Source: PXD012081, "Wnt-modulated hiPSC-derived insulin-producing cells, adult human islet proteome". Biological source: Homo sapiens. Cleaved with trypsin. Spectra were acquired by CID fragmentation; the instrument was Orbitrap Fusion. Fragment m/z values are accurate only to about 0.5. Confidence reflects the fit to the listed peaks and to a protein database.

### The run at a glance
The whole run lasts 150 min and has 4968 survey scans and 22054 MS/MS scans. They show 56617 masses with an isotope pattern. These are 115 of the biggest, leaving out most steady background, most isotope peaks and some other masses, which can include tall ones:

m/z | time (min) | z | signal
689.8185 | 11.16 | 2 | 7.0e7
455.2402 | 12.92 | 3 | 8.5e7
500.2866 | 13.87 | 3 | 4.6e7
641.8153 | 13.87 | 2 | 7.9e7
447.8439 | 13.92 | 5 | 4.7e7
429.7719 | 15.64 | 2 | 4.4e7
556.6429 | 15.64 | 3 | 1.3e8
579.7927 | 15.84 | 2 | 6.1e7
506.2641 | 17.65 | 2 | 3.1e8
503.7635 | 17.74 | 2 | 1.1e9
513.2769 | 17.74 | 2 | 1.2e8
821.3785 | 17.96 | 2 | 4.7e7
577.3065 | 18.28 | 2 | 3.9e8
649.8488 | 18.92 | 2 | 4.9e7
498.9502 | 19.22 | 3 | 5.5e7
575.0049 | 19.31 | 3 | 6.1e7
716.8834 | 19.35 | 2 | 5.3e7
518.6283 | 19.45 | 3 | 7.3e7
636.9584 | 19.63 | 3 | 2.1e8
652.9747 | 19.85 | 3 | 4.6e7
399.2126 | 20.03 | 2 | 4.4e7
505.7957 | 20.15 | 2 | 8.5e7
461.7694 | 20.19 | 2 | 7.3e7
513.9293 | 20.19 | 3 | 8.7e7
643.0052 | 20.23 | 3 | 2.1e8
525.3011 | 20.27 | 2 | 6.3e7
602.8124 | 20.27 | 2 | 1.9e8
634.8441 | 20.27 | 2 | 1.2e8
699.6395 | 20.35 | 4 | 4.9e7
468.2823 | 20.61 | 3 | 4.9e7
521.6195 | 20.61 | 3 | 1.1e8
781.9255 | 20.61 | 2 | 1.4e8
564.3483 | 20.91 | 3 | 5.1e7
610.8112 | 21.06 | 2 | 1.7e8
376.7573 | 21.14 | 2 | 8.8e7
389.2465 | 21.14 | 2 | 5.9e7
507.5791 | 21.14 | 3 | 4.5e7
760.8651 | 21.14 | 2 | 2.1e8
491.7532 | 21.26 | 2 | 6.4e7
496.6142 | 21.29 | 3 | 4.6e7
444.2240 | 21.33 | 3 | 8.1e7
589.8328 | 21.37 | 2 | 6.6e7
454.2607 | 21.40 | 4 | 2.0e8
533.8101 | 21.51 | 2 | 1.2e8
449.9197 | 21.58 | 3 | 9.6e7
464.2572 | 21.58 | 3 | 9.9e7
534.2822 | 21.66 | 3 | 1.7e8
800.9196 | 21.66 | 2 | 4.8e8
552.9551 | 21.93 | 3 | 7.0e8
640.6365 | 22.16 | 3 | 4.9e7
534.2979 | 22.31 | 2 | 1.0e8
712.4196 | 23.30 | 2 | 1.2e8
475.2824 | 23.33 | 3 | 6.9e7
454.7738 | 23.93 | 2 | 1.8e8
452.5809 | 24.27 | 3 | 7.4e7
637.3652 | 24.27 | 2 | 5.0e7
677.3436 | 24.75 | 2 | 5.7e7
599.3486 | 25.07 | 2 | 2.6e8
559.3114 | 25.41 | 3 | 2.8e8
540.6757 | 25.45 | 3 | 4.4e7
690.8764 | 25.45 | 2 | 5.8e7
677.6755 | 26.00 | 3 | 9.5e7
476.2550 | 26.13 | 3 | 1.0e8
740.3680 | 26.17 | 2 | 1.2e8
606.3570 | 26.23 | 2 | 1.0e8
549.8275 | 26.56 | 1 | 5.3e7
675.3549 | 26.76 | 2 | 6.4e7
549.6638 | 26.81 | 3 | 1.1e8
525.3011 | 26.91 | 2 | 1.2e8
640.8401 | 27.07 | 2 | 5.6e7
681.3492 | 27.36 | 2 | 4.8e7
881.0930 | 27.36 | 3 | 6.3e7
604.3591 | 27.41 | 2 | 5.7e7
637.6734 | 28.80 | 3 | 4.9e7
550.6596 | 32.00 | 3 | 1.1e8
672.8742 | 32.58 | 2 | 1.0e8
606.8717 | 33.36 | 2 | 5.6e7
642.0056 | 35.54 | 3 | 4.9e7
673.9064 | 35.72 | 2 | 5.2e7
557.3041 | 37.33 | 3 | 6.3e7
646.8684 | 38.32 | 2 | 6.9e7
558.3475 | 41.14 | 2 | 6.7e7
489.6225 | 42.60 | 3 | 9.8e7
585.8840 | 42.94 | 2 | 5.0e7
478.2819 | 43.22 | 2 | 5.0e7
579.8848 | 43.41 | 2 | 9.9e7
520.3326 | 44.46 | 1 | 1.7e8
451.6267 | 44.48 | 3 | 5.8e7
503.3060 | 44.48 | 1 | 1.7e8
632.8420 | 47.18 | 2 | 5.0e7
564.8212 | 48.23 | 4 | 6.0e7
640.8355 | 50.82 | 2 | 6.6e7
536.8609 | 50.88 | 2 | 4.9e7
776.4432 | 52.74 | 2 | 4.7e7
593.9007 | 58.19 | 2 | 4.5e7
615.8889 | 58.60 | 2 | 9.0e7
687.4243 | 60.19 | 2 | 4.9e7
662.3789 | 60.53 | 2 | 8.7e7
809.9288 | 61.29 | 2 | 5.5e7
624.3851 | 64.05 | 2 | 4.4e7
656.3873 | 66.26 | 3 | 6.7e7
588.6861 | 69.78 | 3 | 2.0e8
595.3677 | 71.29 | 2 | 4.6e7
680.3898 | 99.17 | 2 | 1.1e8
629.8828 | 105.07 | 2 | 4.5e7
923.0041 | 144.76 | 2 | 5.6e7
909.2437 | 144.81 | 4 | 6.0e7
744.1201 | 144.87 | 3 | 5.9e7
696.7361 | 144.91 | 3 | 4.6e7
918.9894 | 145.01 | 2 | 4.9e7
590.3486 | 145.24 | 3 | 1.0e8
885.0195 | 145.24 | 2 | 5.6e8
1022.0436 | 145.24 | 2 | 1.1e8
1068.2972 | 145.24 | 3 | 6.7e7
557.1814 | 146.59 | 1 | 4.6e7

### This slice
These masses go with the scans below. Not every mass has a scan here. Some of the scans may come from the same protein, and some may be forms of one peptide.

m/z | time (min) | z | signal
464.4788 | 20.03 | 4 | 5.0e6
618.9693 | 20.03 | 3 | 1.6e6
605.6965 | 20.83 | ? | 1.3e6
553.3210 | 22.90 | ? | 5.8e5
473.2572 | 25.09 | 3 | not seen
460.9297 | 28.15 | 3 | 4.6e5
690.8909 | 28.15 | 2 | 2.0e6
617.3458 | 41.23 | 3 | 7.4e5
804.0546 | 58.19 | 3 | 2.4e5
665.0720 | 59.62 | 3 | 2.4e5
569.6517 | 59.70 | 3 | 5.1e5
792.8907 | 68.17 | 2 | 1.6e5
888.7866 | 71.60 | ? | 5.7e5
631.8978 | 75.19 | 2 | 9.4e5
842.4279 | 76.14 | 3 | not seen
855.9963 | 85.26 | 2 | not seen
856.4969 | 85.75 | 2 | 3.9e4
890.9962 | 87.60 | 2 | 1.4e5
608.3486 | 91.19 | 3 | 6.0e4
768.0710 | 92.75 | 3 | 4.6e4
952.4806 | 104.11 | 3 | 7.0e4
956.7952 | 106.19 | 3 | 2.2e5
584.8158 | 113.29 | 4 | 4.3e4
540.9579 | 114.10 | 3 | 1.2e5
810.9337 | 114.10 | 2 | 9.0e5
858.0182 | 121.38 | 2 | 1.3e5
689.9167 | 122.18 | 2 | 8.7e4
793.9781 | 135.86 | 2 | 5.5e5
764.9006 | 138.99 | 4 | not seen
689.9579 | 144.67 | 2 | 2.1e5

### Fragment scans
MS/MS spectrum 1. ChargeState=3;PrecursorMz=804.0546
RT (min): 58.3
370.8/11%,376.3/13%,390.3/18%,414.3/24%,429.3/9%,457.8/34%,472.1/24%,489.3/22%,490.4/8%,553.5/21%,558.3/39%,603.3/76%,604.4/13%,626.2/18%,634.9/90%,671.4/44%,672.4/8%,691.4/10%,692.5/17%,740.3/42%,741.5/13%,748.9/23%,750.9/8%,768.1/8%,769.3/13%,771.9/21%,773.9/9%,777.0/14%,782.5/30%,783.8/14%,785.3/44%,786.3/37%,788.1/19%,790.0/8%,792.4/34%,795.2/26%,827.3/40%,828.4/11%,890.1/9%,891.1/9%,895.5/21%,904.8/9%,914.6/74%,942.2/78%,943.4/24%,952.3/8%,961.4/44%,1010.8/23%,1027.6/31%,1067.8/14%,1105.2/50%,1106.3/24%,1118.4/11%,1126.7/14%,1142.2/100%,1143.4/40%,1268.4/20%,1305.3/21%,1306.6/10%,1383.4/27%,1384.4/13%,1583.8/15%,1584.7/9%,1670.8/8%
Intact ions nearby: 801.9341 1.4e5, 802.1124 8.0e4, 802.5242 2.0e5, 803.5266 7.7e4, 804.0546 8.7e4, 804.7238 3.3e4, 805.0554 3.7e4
Labelled peaks: 370.8 y6^2; 390.3 y3; 414.3 y7^2; 429.3 b2; 457.8 b6^2; 472.1 y4-NH3 or y8^2; 489.3 y4; 490.4 y4+i; 553.5 y9^2; 558.3 b3; 603.3 y5; 604.4 y5+i; 634.9 y10^2; 671.4 b4; 672.4 b4+i; 692.5 y11^2; 740.3 y6; 741.5 y6+i; 748.9 y12^2; 785.3 b5; 792.4 b11^2; 827.3 y7; 828.4 y7+i; 895.5 b13-H2O^2; 904.8 b13^2; 914.6 b6; 942.2 y8; 952.3 b14-H2O^2; 961.4 b14^2; 1010.8 b15^2; 1027.6 b7; 1067.8 b16^2; 1105.2 y9; 1106.3 y9+i; 1118.4 b17^2; 1268.4 y10; 1383.4 y11; 1384.4 y11+i; 1583.8 b11; 1584.7 b11+i; 1670.8 b12
Call: (+229.16)-AQELNELDYYDSHNVNTR
ID confidence: secure

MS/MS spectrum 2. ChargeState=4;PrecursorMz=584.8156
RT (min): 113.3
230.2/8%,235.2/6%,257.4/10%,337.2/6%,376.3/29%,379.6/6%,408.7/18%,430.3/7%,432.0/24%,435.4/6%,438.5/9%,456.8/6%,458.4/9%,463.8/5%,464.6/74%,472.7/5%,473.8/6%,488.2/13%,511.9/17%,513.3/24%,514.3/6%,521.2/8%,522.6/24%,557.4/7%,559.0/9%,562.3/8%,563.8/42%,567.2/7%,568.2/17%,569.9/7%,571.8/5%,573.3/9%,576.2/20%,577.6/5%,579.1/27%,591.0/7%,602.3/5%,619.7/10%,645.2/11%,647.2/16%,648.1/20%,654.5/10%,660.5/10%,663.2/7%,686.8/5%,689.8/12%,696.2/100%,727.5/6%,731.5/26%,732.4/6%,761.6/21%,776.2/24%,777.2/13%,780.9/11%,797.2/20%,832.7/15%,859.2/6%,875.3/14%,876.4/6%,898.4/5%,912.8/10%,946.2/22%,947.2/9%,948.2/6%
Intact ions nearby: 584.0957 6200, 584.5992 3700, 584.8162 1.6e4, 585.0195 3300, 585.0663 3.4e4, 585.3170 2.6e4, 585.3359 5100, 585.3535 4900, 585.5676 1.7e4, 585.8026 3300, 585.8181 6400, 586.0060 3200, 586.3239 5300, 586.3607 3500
Labelled peaks: 337.2 y3^2; 376.3 y1; 432.0 y9^3; 464.6 y10^3; 472.7 y6^2; 513.3 y2; 514.3 y2+i; 576.2 b2; 579.1 y8^2; 645.2 b3-H2O; 647.2 y9^2 or b9^2; 654.5 b15^3; 663.2 b3; 696.2 y10^2; 731.5 y11^2; 761.6 b11^2; 776.2 b4; 777.2 b4+i; 780.9 y12^2; 797.2 b12^2 or y5-H2O; 832.7 b13^2; 875.3 b5; 876.4 b5+i; 912.8 b14^2; 946.2 b6; 947.2 b6+i
Call: (+229.16)-C(+57.02)WSLVAPHLVEAAC(+57.02)HK(+229.16)
ID confidence: secure

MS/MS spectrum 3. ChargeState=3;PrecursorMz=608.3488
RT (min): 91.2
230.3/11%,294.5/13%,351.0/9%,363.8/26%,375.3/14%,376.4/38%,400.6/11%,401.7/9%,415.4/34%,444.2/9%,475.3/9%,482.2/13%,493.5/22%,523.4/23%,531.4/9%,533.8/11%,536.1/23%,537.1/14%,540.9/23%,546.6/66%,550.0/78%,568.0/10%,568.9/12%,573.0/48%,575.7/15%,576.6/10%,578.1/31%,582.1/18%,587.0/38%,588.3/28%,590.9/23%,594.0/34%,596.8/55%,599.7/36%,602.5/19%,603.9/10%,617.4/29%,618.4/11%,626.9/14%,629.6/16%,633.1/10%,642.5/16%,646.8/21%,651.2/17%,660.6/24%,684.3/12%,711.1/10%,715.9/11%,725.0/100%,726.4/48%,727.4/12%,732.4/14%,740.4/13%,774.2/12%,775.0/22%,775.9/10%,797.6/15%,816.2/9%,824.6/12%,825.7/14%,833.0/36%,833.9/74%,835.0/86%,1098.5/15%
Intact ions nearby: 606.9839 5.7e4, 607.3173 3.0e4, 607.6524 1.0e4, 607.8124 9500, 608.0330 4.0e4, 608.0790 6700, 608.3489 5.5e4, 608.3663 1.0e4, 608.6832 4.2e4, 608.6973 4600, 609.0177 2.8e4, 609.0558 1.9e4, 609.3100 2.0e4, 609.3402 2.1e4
Labelled peaks: 294.5 b1^2; 351.0 b2^2; 375.3 y3; 415.4 b3^2 or y7-H2O^2; 546.6 b5^2; 602.5 parent-H2O^3; 603.9 b6^2; 617.4 y5; 618.4 y5+i; 660.6 b7^2; 725.0 b8^2; 732.4 y6; 816.2 b10-H2O^2
Call: (+229.16)-K(+229.16)IEFDDLEVTR
ID confidence: secure

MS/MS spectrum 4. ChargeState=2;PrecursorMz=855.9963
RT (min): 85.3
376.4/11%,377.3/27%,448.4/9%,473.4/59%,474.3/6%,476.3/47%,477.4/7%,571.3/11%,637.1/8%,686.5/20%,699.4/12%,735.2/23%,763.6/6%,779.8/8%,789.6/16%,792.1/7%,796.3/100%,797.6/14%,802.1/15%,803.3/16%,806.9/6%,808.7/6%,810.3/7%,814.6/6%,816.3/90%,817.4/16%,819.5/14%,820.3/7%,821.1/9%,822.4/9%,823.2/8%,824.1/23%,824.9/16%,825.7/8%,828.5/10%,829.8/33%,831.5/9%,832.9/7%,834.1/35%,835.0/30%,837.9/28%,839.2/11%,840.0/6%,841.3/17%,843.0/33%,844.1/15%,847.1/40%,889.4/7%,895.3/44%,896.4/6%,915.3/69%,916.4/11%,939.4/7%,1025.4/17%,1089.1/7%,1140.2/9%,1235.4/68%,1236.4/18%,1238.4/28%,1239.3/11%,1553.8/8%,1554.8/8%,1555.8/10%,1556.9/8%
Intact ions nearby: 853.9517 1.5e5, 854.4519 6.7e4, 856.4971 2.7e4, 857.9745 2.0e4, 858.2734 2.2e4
Labelled peaks: 376.4 y1; 377.3 b1; 448.4 y6^2 or a2; 473.4 y2; 474.3 y2+i; 476.3 b2; 477.4 b2+i; 699.4 y4; 796.3 y5; 816.3 b5; 817.4 b5+i; 847.1 parent-H2O^2; 895.3 y6; 896.4 y6+i; 915.3 b6; 916.4 b6+i; 1235.4 y9; 1236.4 y9+i; 1238.4 b9; 1239.3 b9+i
Call: (+229.16)-FVPQDVPPEPK(+229.16)
ID confidence: secure

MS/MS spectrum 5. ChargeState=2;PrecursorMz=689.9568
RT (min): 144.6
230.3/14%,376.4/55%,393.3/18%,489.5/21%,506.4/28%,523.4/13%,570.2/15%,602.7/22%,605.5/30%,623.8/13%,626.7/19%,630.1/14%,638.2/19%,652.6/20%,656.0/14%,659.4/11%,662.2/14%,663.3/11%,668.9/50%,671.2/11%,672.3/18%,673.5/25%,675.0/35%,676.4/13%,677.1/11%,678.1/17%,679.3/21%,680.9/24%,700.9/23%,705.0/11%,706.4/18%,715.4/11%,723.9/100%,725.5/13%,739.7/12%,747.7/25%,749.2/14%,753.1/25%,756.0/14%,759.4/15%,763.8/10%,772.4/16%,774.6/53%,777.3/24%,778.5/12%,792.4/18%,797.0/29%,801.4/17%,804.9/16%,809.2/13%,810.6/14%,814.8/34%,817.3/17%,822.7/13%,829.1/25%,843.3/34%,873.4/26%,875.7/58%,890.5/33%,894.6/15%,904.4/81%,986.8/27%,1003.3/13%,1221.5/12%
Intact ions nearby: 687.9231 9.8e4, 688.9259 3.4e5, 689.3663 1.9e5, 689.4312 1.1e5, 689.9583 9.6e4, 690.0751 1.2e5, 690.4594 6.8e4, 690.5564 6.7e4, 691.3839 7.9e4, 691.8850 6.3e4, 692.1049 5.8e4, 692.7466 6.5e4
Labelled peaks: 376.4 y1; 393.3 b1; 489.5 y2; 506.4 b2; 602.7 y3; 605.5 b3; 673.5 y4; 680.9 parent-H2O^2; 706.4 b4; 774.6 y5; 890.5 b6; 986.8 y7
Call: (+229.16)-YLVTALIK(+229.16)
ID confidence: secure

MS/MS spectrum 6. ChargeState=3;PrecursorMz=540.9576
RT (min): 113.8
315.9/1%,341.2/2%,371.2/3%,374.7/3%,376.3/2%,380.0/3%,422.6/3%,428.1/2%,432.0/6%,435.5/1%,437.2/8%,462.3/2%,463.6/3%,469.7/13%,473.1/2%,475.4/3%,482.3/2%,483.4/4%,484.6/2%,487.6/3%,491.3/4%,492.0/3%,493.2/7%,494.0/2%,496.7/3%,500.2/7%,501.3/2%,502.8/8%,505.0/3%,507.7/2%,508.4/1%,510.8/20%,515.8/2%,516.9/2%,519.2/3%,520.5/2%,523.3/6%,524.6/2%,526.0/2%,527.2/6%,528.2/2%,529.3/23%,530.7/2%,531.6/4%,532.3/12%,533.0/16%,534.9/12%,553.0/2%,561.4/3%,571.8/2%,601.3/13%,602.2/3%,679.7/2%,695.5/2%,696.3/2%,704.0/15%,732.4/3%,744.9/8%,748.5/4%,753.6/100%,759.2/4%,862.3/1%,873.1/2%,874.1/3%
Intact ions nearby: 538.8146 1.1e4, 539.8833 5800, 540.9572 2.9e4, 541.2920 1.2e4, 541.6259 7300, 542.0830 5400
Labelled peaks: 371.2 y3; 374.7 y6^2; 482.3 y4-H2O; 500.2 y4; 501.3 y4+i; 510.8 b7^2; 534.9 parent-H2O^3; 601.3 y5; 602.2 y5+i; 704.0 b10^2; 748.5 y6; 753.6 b11^2
Call: (+229.16)-GVFPENFTERVP
ID confidence: secure

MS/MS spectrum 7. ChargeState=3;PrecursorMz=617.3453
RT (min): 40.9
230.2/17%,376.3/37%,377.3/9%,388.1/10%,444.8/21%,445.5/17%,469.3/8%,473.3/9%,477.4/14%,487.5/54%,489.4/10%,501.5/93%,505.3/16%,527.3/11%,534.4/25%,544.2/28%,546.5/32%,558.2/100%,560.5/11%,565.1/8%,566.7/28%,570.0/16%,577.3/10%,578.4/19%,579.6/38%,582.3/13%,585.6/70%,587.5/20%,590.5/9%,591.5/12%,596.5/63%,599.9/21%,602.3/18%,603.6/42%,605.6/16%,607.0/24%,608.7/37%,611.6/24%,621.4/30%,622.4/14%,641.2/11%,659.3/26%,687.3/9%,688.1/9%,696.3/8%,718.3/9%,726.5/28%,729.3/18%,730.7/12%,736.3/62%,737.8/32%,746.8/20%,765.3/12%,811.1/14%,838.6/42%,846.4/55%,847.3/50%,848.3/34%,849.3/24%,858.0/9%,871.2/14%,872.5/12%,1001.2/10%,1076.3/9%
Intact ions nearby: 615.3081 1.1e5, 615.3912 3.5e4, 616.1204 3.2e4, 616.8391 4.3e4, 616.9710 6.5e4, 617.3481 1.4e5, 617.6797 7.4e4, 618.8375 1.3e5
Labelled peaks: 376.3 y1; 377.3 y1+i; 444.8 b5^2; 477.4 y2; 501.5 b6^2; 534.4 y3; 558.2 b7^2; 611.6 parent-H2O^3; 621.4 y4; 622.4 y4+i; 659.3 b9^2 or y10-H2O^2; 687.3 b10^2; 736.3 y5; 737.8 b11^2; 746.8 y11^2
Call: (+229.16)-ERVC(+57.02)NLIDSGTK(+229.16)
ID confidence: secure

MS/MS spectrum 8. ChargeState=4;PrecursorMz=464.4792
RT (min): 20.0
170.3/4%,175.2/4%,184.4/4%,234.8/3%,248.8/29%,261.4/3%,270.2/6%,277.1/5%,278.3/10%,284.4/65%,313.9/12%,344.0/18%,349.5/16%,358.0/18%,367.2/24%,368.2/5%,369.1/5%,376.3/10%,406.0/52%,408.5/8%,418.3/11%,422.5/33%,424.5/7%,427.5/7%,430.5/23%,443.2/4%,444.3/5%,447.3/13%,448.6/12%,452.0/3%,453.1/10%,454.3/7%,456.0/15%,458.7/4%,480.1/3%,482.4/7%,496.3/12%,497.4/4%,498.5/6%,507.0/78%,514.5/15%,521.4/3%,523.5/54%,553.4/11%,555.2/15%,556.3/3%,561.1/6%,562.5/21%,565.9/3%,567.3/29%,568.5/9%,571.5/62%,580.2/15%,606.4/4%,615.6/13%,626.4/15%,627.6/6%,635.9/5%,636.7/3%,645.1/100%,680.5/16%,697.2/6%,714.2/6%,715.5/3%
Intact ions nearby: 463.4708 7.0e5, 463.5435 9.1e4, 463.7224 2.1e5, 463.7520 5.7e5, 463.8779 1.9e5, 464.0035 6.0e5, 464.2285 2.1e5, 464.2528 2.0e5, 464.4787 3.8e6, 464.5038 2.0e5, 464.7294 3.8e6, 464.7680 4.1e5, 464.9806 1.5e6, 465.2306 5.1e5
Labelled peaks: 175.2 y1; 248.8 b2^2; 278.3 y4^2; 284.4 b3^2; 358.0 b4^2; 367.2 b1; 368.2 b1+i; 406.0 y7^2; 418.3 y3; 422.5 b5^2; 430.5 y11^3; 496.3 b2; 497.4 b2+i; 507.0 y9^2; 514.5 b7-H2O^2; 523.5 b7^2; 555.2 y4; 556.3 y4+i; 567.3 b3; 568.5 b3+i; 571.5 y10^2; 615.6 b9^2; 626.4 y5; 627.6 y5+i; 645.1 y11^2; 680.5 y12^2
Call: (+229.16)-HEAFESDLAAHQDR
ID confidence: secure

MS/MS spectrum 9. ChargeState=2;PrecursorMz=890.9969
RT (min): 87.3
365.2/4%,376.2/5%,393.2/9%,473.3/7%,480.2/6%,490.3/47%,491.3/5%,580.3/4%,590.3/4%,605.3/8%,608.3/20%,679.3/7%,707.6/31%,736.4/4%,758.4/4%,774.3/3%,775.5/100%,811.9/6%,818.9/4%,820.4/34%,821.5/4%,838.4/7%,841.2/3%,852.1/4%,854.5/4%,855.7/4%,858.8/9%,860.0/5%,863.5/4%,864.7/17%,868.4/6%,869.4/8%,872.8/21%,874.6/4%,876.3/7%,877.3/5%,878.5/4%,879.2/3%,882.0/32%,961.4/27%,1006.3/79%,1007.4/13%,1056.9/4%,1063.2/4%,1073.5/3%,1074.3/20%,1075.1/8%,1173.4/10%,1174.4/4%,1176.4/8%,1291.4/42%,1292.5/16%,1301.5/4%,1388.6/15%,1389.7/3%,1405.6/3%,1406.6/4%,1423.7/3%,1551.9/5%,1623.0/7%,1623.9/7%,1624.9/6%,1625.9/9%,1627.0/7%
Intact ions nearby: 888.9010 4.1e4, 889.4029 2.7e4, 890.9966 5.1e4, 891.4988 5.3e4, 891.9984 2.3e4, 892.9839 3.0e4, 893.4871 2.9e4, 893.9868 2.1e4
Labelled peaks: none
Call: unknown

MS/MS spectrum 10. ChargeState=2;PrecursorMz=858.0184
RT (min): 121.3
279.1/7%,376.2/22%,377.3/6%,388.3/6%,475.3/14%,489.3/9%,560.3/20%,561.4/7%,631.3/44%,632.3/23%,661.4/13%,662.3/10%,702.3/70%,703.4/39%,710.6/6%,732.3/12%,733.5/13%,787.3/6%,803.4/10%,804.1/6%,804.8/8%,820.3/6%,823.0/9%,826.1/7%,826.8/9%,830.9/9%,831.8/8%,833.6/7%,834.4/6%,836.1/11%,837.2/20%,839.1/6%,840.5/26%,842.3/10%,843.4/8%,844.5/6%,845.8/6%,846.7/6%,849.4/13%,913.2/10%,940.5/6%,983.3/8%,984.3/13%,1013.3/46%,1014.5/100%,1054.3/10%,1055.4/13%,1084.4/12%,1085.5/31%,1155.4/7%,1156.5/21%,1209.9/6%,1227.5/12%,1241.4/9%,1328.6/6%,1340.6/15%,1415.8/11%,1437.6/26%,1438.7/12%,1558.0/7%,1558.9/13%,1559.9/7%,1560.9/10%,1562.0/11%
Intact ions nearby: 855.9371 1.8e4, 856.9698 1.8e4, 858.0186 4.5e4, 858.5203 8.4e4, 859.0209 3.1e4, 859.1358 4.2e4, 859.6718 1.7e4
Labelled peaks: 376.2 y1; 377.3 y1+i; 388.3 b2; 475.3 y2; 489.3 b3; 560.3 b4; 561.4 b4+i; 631.3 b5; 632.3 b5+i; 661.4 y3; 702.3 b6; 703.4 b6+i; 732.3 y4; 803.4 y5; 1013.3 y7
Call: (+229.16)-ASTAAAPLAAWVK(+229.16)
ID confidence: secure

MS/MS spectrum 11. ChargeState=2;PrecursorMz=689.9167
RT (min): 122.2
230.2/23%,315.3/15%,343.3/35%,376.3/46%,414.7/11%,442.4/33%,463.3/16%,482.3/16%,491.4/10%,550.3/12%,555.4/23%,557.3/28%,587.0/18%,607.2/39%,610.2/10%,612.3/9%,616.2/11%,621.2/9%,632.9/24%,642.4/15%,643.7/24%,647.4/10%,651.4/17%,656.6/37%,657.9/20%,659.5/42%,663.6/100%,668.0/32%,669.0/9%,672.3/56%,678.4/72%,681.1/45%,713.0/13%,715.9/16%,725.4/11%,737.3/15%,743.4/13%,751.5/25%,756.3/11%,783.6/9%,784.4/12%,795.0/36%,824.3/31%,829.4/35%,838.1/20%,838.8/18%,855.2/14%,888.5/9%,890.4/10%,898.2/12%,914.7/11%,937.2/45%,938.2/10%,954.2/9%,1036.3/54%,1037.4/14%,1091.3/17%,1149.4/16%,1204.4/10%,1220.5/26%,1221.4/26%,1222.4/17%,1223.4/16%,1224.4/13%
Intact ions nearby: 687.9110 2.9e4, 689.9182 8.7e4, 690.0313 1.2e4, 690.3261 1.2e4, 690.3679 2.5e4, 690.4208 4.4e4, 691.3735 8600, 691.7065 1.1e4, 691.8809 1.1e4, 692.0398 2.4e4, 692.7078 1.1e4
Labelled peaks: 315.3 a1; 343.3 b1; 442.4 b2; 555.4 b3; 642.4 b4; 681.1 parent-H2O^2; 725.4 b5-H2O; 737.3 y6; 743.4 b5; 824.3 y7; 890.4 b6; 937.2 y8; 938.2 y8+i; 1036.3 y9; 1037.4 y9+i
Call: (+229.16)-LVLSTFSNIR
ID confidence: secure

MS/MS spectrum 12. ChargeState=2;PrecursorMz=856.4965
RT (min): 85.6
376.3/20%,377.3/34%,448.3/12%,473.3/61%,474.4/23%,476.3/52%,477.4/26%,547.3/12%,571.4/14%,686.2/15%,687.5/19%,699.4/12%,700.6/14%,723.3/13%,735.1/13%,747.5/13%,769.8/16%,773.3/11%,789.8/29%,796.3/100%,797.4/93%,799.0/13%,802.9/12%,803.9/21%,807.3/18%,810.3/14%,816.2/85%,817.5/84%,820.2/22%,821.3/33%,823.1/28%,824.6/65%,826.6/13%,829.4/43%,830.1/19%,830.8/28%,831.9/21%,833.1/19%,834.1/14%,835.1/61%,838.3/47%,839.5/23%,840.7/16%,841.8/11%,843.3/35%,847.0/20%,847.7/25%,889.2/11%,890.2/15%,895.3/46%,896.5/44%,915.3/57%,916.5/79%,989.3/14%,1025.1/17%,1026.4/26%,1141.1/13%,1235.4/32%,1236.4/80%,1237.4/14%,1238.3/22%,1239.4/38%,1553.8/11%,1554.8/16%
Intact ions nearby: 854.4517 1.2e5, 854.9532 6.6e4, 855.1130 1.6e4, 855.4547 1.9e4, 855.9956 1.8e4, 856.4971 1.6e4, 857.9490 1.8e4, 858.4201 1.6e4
Labelled peaks: 376.3 y1; 377.3 b1; 448.3 a2 or y6^2; 473.3 y2; 474.4 y2+i; 476.3 b2; 699.4 y4; 796.3 y5; 816.2 b5; 847.0 parent-H2O^2; 895.3 y6; 915.3 b6; 1235.4 y9; 1238.3 b9
Call: (+229.16)-FVPQDVPPEPK(+229.16) isolated at M+1
ID confidence: secure

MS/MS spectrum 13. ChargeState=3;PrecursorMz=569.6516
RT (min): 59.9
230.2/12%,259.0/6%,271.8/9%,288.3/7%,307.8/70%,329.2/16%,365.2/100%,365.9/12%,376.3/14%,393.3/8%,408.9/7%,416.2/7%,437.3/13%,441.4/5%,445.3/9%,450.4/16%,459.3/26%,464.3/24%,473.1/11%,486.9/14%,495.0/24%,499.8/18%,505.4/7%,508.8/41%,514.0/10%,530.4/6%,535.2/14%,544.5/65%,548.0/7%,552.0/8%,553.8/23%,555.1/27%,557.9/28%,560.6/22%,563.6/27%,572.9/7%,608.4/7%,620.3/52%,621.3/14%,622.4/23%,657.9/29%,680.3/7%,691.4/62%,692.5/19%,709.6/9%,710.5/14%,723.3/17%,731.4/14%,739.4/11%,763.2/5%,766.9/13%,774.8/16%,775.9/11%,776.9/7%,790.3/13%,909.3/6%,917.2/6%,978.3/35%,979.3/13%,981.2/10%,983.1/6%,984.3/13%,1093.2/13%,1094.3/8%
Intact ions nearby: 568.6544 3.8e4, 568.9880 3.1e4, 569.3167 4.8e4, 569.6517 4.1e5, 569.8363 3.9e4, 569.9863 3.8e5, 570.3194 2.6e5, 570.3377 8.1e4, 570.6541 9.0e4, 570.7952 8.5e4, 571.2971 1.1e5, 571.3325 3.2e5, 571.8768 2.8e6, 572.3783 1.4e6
Labelled peaks: 307.8 b3^2; 365.2 b4^2; 393.3 y3; 408.9 b5^2; 459.3 b6^2; 464.3 y4; 499.8 b7-H2O^2; 508.8 b7^2; 544.5 b8^2; 572.9 b9^2; 620.3 y6; 621.3 y6+i; 622.4 b10^2; 657.9 b11^2; 691.4 y7; 692.5 y7+i; 731.4 b12^2; 766.9 b13^2; 790.3 y8; 978.3 y10; 979.3 y10+i
Call: (+229.16)-RIDDSTVAGVAFAR
ID confidence: secure

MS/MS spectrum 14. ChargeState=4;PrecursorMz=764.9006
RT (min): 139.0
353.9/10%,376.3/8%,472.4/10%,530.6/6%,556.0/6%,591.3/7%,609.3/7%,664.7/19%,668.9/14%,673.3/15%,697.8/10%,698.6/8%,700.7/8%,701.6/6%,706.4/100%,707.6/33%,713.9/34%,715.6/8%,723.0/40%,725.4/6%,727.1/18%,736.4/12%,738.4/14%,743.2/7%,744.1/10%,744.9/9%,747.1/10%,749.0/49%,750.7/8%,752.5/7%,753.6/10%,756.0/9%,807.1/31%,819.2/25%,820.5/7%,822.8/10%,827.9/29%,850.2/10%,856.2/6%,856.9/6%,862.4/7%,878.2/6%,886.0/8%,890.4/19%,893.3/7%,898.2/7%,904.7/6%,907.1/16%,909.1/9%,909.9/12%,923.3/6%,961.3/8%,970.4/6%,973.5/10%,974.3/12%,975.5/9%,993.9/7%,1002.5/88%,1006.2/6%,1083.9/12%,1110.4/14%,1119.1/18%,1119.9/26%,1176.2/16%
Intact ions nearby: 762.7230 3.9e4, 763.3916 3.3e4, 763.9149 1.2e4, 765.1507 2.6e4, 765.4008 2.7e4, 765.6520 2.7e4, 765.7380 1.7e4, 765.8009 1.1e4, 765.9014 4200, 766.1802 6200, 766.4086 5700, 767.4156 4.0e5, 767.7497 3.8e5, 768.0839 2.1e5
Labelled peaks: 472.4 y4; 609.3 y5; 673.3 b11^2; 706.4 y6; 707.6 y6+i; 723.0 b12^2; 736.4 y20^3; 807.1 y14^2; 819.2 y7 or b14-H2O^2; 822.8 y23^3; 827.9 b14^2; 850.2 b6; 856.2 y15^2; 890.4 y8; 907.1 y16^2 or b7; 974.3 b16^2; 1002.5 b17^2; 1006.2 b8; 1083.9 b18^2; 1110.4 y10; 1119.9 b19^2; 1176.2 b20^2
Call: (+229.16)-VM(+15.99)DSGDGVTHTVPIYEGYALPHAILR
ID confidence: secure

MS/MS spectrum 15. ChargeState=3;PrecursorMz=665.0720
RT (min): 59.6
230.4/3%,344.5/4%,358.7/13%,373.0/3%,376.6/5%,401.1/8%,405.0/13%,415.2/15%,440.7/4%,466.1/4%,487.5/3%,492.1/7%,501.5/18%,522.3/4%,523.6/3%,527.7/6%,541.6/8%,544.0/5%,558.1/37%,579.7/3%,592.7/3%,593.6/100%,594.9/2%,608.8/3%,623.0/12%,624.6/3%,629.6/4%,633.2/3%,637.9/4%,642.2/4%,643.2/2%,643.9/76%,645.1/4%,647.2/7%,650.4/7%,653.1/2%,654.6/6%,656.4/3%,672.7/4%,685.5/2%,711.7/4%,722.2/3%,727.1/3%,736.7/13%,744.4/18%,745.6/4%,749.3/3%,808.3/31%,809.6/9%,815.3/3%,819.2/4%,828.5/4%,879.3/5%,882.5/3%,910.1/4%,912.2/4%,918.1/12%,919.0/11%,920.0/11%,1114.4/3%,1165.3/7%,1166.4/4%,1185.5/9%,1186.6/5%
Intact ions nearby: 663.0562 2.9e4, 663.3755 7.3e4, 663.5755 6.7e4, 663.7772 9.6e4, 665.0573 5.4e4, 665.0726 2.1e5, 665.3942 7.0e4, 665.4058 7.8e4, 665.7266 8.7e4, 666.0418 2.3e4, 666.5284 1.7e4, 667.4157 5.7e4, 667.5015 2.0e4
Labelled peaks: 358.7 b2^2; 405.0 y5^2; 415.2 b3^2; 501.5 b5^2; 558.1 b6^2; 593.6 b7^2; 685.5 b9^2; 808.3 y5; 809.6 b11^2
Call: (+229.16)-K(+229.16)EITALAPSTM(+15.99)K(+229.16)
ID confidence: secure

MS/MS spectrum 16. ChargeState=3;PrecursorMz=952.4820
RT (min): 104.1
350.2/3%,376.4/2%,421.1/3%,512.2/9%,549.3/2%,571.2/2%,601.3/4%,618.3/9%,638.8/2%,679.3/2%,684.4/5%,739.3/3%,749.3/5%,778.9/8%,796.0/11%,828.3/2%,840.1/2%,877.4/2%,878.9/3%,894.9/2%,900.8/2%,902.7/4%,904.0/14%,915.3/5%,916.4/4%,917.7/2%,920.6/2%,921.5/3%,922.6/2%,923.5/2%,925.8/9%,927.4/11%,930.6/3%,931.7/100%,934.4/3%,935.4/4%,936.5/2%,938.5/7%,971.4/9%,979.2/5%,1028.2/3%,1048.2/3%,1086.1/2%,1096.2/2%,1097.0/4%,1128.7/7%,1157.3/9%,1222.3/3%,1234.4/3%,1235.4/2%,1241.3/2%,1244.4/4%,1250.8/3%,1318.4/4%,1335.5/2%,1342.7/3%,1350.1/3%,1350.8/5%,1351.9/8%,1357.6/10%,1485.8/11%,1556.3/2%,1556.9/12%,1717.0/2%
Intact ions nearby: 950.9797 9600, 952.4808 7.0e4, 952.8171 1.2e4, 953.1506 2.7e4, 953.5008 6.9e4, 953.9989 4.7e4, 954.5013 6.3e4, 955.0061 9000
Labelled peaks: 376.4 y1; 512.2 y4^2; 601.3 b3; 618.3 y6^2; 917.7 b13^2; 1096.2 b14^2
Call: (+229.16)-ELEPEM(+15.99)EFEIEPDK(+229.16)EC(+57.02)K(+229.16)
ID confidence: probable

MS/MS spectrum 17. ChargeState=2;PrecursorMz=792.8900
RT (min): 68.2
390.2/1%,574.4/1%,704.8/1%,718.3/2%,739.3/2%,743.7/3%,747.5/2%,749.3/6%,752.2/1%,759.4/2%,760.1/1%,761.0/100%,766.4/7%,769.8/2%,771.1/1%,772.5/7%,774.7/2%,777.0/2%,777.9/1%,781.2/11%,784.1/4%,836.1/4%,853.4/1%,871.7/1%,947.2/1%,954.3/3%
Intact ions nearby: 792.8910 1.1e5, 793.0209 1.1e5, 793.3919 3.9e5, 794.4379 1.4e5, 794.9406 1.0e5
Labelled peaks: 749.3 y6; 836.1 b5
Call: (+229.16)-C(+57.02)LAM(+15.99)DVQAFER
ID confidence: probable

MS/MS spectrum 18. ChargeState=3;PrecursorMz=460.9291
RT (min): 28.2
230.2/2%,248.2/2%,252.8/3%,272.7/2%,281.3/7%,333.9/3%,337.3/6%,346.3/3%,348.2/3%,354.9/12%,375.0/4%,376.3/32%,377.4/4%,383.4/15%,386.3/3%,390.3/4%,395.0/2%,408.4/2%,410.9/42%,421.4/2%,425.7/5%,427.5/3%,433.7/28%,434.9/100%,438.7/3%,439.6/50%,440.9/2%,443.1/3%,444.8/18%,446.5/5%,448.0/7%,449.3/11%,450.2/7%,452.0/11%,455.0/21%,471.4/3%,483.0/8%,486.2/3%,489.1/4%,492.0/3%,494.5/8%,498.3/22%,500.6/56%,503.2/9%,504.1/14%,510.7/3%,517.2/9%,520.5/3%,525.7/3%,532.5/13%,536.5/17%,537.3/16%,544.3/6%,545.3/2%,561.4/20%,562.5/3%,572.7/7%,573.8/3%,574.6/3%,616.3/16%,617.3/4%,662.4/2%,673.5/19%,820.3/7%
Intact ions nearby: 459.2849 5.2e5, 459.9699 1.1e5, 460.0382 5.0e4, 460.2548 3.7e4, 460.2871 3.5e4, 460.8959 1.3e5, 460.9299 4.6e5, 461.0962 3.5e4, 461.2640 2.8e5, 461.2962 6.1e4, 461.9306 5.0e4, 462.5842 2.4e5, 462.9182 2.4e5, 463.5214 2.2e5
Labelled peaks: 354.9 y4^2; 376.3 y1; 377.4 y1+i; 383.4 y5^2; 386.3 b2; 410.9 b6^2; 439.6 b7^2; 455.0 parent-H2O^3; 494.5 b8-H2O^2; 498.3 y7^2; 503.2 b8^2; 504.1 y2; 517.2 b3; 561.4 y3; 562.5 y3+i; 616.3 b4; 617.3 b4+i; 673.5 b5; 820.3 b6
Call: (+229.16)-GVMVGM(+15.99)GQK(+229.16)
ID confidence: secure

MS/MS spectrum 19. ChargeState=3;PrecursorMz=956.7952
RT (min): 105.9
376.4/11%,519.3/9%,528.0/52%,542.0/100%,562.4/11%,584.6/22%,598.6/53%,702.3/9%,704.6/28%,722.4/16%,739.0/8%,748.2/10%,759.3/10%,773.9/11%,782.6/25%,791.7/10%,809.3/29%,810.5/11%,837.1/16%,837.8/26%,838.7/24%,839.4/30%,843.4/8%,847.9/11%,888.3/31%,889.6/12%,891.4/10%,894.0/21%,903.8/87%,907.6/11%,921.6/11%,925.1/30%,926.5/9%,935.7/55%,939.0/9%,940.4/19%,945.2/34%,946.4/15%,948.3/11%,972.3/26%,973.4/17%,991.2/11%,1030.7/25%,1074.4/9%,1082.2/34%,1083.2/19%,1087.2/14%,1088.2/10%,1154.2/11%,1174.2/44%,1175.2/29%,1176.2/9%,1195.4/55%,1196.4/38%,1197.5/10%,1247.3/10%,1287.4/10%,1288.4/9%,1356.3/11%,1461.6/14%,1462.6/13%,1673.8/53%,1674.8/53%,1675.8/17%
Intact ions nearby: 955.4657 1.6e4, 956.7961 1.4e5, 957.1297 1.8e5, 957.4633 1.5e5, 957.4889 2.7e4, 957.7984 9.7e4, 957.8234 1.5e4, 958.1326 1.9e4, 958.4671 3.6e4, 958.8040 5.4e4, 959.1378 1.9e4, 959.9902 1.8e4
Labelled peaks: 542.0 b7^2; 562.4 y2; 598.6 b8^2; 704.6 b10^2; 722.4 y3 or y10-H2O^2; 748.2 b11^2; 759.3 b4; 791.7 b12^2; 809.3 y4; 810.5 y4+i; 837.8 y12^2; 847.9 b13^2; 888.3 b5; 891.4 b14^2; 894.0 y13^2; 945.2 b6; 972.3 y5; 973.4 y5+i; 991.2 y15^2; 1030.7 b16^2; 1074.4 b17^2; 1082.2 b7; 1083.2 b7+i; 1087.2 y6; 1088.2 y6+i; 1154.2 b18^2; 1174.2 y7; 1175.2 y7+i; 1195.4 b8; 1196.4 b8+i; 1247.3 b19^2; 1287.4 y8; 1288.4 y8+i; 1461.6 y10; 1462.6 y10+i; 1673.8 y12; 1674.8 y12+i
Call: (+229.16)-LC(+57.02)QQEGHLPDSSISDYSC(+57.02)WK(+229.16)
ID confidence: secure

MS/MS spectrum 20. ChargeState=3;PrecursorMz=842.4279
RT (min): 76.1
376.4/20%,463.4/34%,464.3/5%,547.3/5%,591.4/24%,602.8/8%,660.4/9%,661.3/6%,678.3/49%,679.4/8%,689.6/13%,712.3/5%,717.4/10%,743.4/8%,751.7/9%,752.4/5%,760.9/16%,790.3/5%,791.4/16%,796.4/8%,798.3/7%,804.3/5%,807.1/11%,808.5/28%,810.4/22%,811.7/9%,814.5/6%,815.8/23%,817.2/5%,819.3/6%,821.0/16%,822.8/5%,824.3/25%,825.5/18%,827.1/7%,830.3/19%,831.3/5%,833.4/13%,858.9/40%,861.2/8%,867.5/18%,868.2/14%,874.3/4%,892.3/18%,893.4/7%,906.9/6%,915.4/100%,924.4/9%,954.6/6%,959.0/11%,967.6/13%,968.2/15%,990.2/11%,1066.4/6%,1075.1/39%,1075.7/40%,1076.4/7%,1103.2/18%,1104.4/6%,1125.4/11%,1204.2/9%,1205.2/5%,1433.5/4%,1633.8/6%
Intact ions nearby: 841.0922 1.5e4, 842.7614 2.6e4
Labelled peaks: 376.4 y1; 463.4 y2; 464.3 y2+i; 591.4 y3; 602.8 b9^2; 678.3 y4; 679.4 y4+i; 712.3 y11^2; 717.4 b11^2; 751.7 b12-H2O^2; 760.9 b12^2; 791.4 y5; 808.5 b13-H2O^2; 817.2 b13^2; 833.4 y13^2 or a6; 858.9 b14-H2O^2; 861.2 b6; 868.2 b14^2; 892.3 y6; 893.4 y6+i; 915.4 b15-H2O^2; 924.4 b15^2; 959.0 b16-H2O^2; 968.2 b16^2; 990.2 b7; 1066.4 b18-H2O^2; 1075.7 b18^2; 1103.2 b8; 1104.4 b8+i; 1433.5 b11; 1633.8 b13
Call: (+229.16)-NSADDEELTNDSLTLSQSK(+229.16)
ID confidence: secure

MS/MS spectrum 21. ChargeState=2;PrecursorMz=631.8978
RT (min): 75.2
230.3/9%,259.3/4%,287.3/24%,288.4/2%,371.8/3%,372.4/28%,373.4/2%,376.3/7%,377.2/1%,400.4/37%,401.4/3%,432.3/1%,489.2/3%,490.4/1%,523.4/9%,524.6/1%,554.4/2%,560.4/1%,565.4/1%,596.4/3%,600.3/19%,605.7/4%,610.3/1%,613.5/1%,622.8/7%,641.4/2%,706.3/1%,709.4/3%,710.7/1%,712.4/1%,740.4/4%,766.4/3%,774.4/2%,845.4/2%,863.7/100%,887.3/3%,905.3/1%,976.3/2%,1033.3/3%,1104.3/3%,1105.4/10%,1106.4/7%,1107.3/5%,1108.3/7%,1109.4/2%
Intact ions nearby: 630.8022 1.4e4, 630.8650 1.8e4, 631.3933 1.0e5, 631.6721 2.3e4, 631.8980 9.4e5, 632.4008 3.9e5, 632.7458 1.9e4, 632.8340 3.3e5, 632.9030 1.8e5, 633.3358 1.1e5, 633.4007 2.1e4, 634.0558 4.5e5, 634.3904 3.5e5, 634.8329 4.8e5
Labelled peaks: 259.3 a1; 287.3 b1; 372.4 a2; 376.3 y1; 377.2 y1+i; 400.4 b2; 401.4 b2+i; 523.4 y2; 524.6 y2+i; 554.4 b4; 709.4 y4; 740.4 b6; 766.4 y5; 845.4 y6-H2O; 863.7 y6
Call: (+229.16)-GIPGSVFK(+229.16)
ID confidence: secure

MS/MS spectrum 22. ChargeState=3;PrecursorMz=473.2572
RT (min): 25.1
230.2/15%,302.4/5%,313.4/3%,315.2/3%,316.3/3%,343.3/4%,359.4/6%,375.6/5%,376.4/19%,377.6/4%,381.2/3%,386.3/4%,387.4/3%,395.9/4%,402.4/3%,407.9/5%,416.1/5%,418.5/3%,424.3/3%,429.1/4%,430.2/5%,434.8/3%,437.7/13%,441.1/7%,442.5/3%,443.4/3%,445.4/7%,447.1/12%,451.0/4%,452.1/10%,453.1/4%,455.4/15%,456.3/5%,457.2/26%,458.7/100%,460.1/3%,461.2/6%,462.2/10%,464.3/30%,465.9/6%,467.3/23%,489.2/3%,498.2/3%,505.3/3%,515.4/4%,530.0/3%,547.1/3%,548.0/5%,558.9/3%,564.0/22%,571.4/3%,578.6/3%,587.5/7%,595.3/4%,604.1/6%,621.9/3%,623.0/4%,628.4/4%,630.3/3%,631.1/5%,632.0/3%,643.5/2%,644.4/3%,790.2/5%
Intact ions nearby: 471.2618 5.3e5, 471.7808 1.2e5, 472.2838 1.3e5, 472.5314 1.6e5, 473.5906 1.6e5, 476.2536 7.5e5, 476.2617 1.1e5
Labelled peaks: none
Call: unknown

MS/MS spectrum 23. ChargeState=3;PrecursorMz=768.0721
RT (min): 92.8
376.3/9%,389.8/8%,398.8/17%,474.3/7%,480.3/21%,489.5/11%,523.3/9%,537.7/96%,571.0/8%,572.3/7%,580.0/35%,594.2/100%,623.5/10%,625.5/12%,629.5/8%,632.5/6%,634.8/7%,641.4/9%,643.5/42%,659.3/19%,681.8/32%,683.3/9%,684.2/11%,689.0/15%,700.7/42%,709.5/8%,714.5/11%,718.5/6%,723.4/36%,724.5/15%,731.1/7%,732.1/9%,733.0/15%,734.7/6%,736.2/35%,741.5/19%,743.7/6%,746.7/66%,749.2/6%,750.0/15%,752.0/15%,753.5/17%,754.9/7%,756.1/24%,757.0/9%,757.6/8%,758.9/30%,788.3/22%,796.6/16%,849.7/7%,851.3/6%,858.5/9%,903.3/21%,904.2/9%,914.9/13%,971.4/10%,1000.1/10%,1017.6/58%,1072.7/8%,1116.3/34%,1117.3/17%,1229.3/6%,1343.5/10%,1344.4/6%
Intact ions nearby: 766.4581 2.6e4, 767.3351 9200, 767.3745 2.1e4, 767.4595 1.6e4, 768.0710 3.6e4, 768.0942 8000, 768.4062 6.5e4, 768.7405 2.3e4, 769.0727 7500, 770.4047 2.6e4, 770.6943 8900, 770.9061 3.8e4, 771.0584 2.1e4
Labelled peaks: 398.8 b6^2; 474.3 y4; 480.3 b7^2; 537.7 b8^2; 572.3 b4; 594.2 b9^2; 641.4 b5-H2O; 643.5 b10^2; 659.3 b5; 683.3 y6-H2O; 684.2 y6-NH3; 700.7 b11^2; 788.3 y7; 858.5 b14^2; 903.3 y8; 904.2 y8+i; 914.9 b15^2; 971.4 b16^2; 1000.1 b17^2; 1017.6 y9; 1116.3 y10; 1117.3 y10+i; 1343.5 y12; 1344.4 y12+i
Call: (+229.16)-GATLSHYNIVNN(+0.98)SNILGER
ID confidence: probable
Lower-ranked matches: (+229.16)-GATLSHYNIVN(+0.98)NSNILGER (outside chance)
The site of the modification is ambiguous.

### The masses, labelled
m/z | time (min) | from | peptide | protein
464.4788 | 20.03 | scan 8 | (+229.16)-HEAFESDLAAHQDR | ACTN4 (or a close relative)
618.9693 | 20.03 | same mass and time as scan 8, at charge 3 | (+229.16)-HEAFESDLAAHQDR | ACTN4 (or a close relative)
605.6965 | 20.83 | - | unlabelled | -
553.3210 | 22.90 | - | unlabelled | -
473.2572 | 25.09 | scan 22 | unlabelled | -
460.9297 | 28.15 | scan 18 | (+229.16)-GVMVGM(+15.99)GQK(+229.16) | ACTG1 (or a close relative)
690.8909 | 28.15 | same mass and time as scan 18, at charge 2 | (+229.16)-GVMVGM(+15.99)GQK(+229.16) | ACTG1 (or a close relative)
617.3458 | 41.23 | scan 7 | (+229.16)-ERVC(+57.02)NLIDSGTK(+229.16) | ALDH6A1
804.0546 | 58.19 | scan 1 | (+229.16)-AQELNELDYYDSHNVNTR | ACTN4
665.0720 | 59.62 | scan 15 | (+229.16)-K(+229.16)EITALAPSTM(+15.99)K(+229.16) | ACTG1 (or a close relative)
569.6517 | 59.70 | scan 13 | (+229.16)-RIDDSTVAGVAFAR | ARFGEF3
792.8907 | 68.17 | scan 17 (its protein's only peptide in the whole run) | (+229.16)-C(+57.02)LAM(+15.99)DVQAFER | PRKAR2B (rests on one peptide)
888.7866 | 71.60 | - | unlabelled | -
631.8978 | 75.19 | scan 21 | (+229.16)-GIPGSVFK(+229.16) | GLDC
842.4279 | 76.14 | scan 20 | (+229.16)-NSADDEELTNDSLTLSQSK(+229.16) | PHF14
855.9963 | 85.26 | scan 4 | (+229.16)-FVPQDVPPEPK(+229.16) | PHF14
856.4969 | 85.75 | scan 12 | (+229.16)-FVPQDVPPEPK(+229.16) isolated at M+1 | PHF14
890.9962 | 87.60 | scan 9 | unlabelled | -
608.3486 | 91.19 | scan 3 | (+229.16)-K(+229.16)IEFDDLEVTR | DYNC2H1
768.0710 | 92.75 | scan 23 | (+229.16)-GATLSHYNIVNN(+0.98)SNILGER (site uncertain) | ACSF2
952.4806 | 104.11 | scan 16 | (+229.16)-ELEPEM(+15.99)EFEIEPDK(+229.16)EC(+57.02)K(+229.16) | PNN
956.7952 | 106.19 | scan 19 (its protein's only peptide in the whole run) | (+229.16)-LC(+57.02)QQEGHLPDSSISDYSC(+57.02)WK(+229.16) | FBXW8 (rests on one peptide)
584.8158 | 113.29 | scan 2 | (+229.16)-C(+57.02)WSLVAPHLVEAAC(+57.02)HK(+229.16) | ARFGEF3
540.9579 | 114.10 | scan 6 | (+229.16)-GVFPENFTERVP | BIN1
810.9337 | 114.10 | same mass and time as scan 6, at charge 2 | (+229.16)-GVFPENFTERVP | BIN1
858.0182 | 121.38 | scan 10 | (+229.16)-ASTAAAPLAAWVK(+229.16) | DYNC2H1
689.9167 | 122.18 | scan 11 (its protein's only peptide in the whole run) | (+229.16)-LVLSTFSNIR | POF1B (rests on one peptide)
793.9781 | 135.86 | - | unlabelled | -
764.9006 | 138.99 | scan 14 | (+229.16)-VM(+15.99)DSGDGVTHTVPIYEGYALPHAILR | ACTG1 (or a close relative)
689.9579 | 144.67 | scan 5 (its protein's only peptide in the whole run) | (+229.16)-YLVTALIK(+229.16) | CHTF8 (rests on one peptide)

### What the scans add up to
- Scans 1 and 8: 2 peptides of Alpha-actinin-4 (ACTN4, O43707). These scans cover residues 456-469 and 477-494 of its 911 residues. 1 of the peptides could also come from a close relative.
- Scans 2 and 13: 2 peptides of Brefeldin A-inhibited guanine nucleotide-exchange protein 3 (ARFGEF3, Q5TH69). These scans cover residues 849-862 and 1206-1221 of its 2177 residues.
- Scans 3 and 10: 2 peptides of Cytoplasmic dynein 2 heavy chain 1 (DYNC2H1, Q8NCM8). These scans cover residues 1087-1097 and 3082-3094 of its 4307 residues.
- Scans 4, 12 and 20: 2 peptides of PHD finger protein 14 (PHF14, O94880). These scans cover residues 279-297 and 810-820 of its 948 residues.
- Scans 14, 15 and 18: 3 peptides of Actin, cytoplasmic 2 (ACTG1, P63261). These scans cover residues 42-50, 152-177 and 315-326 of its 375 residues. Each could also come from a close relative.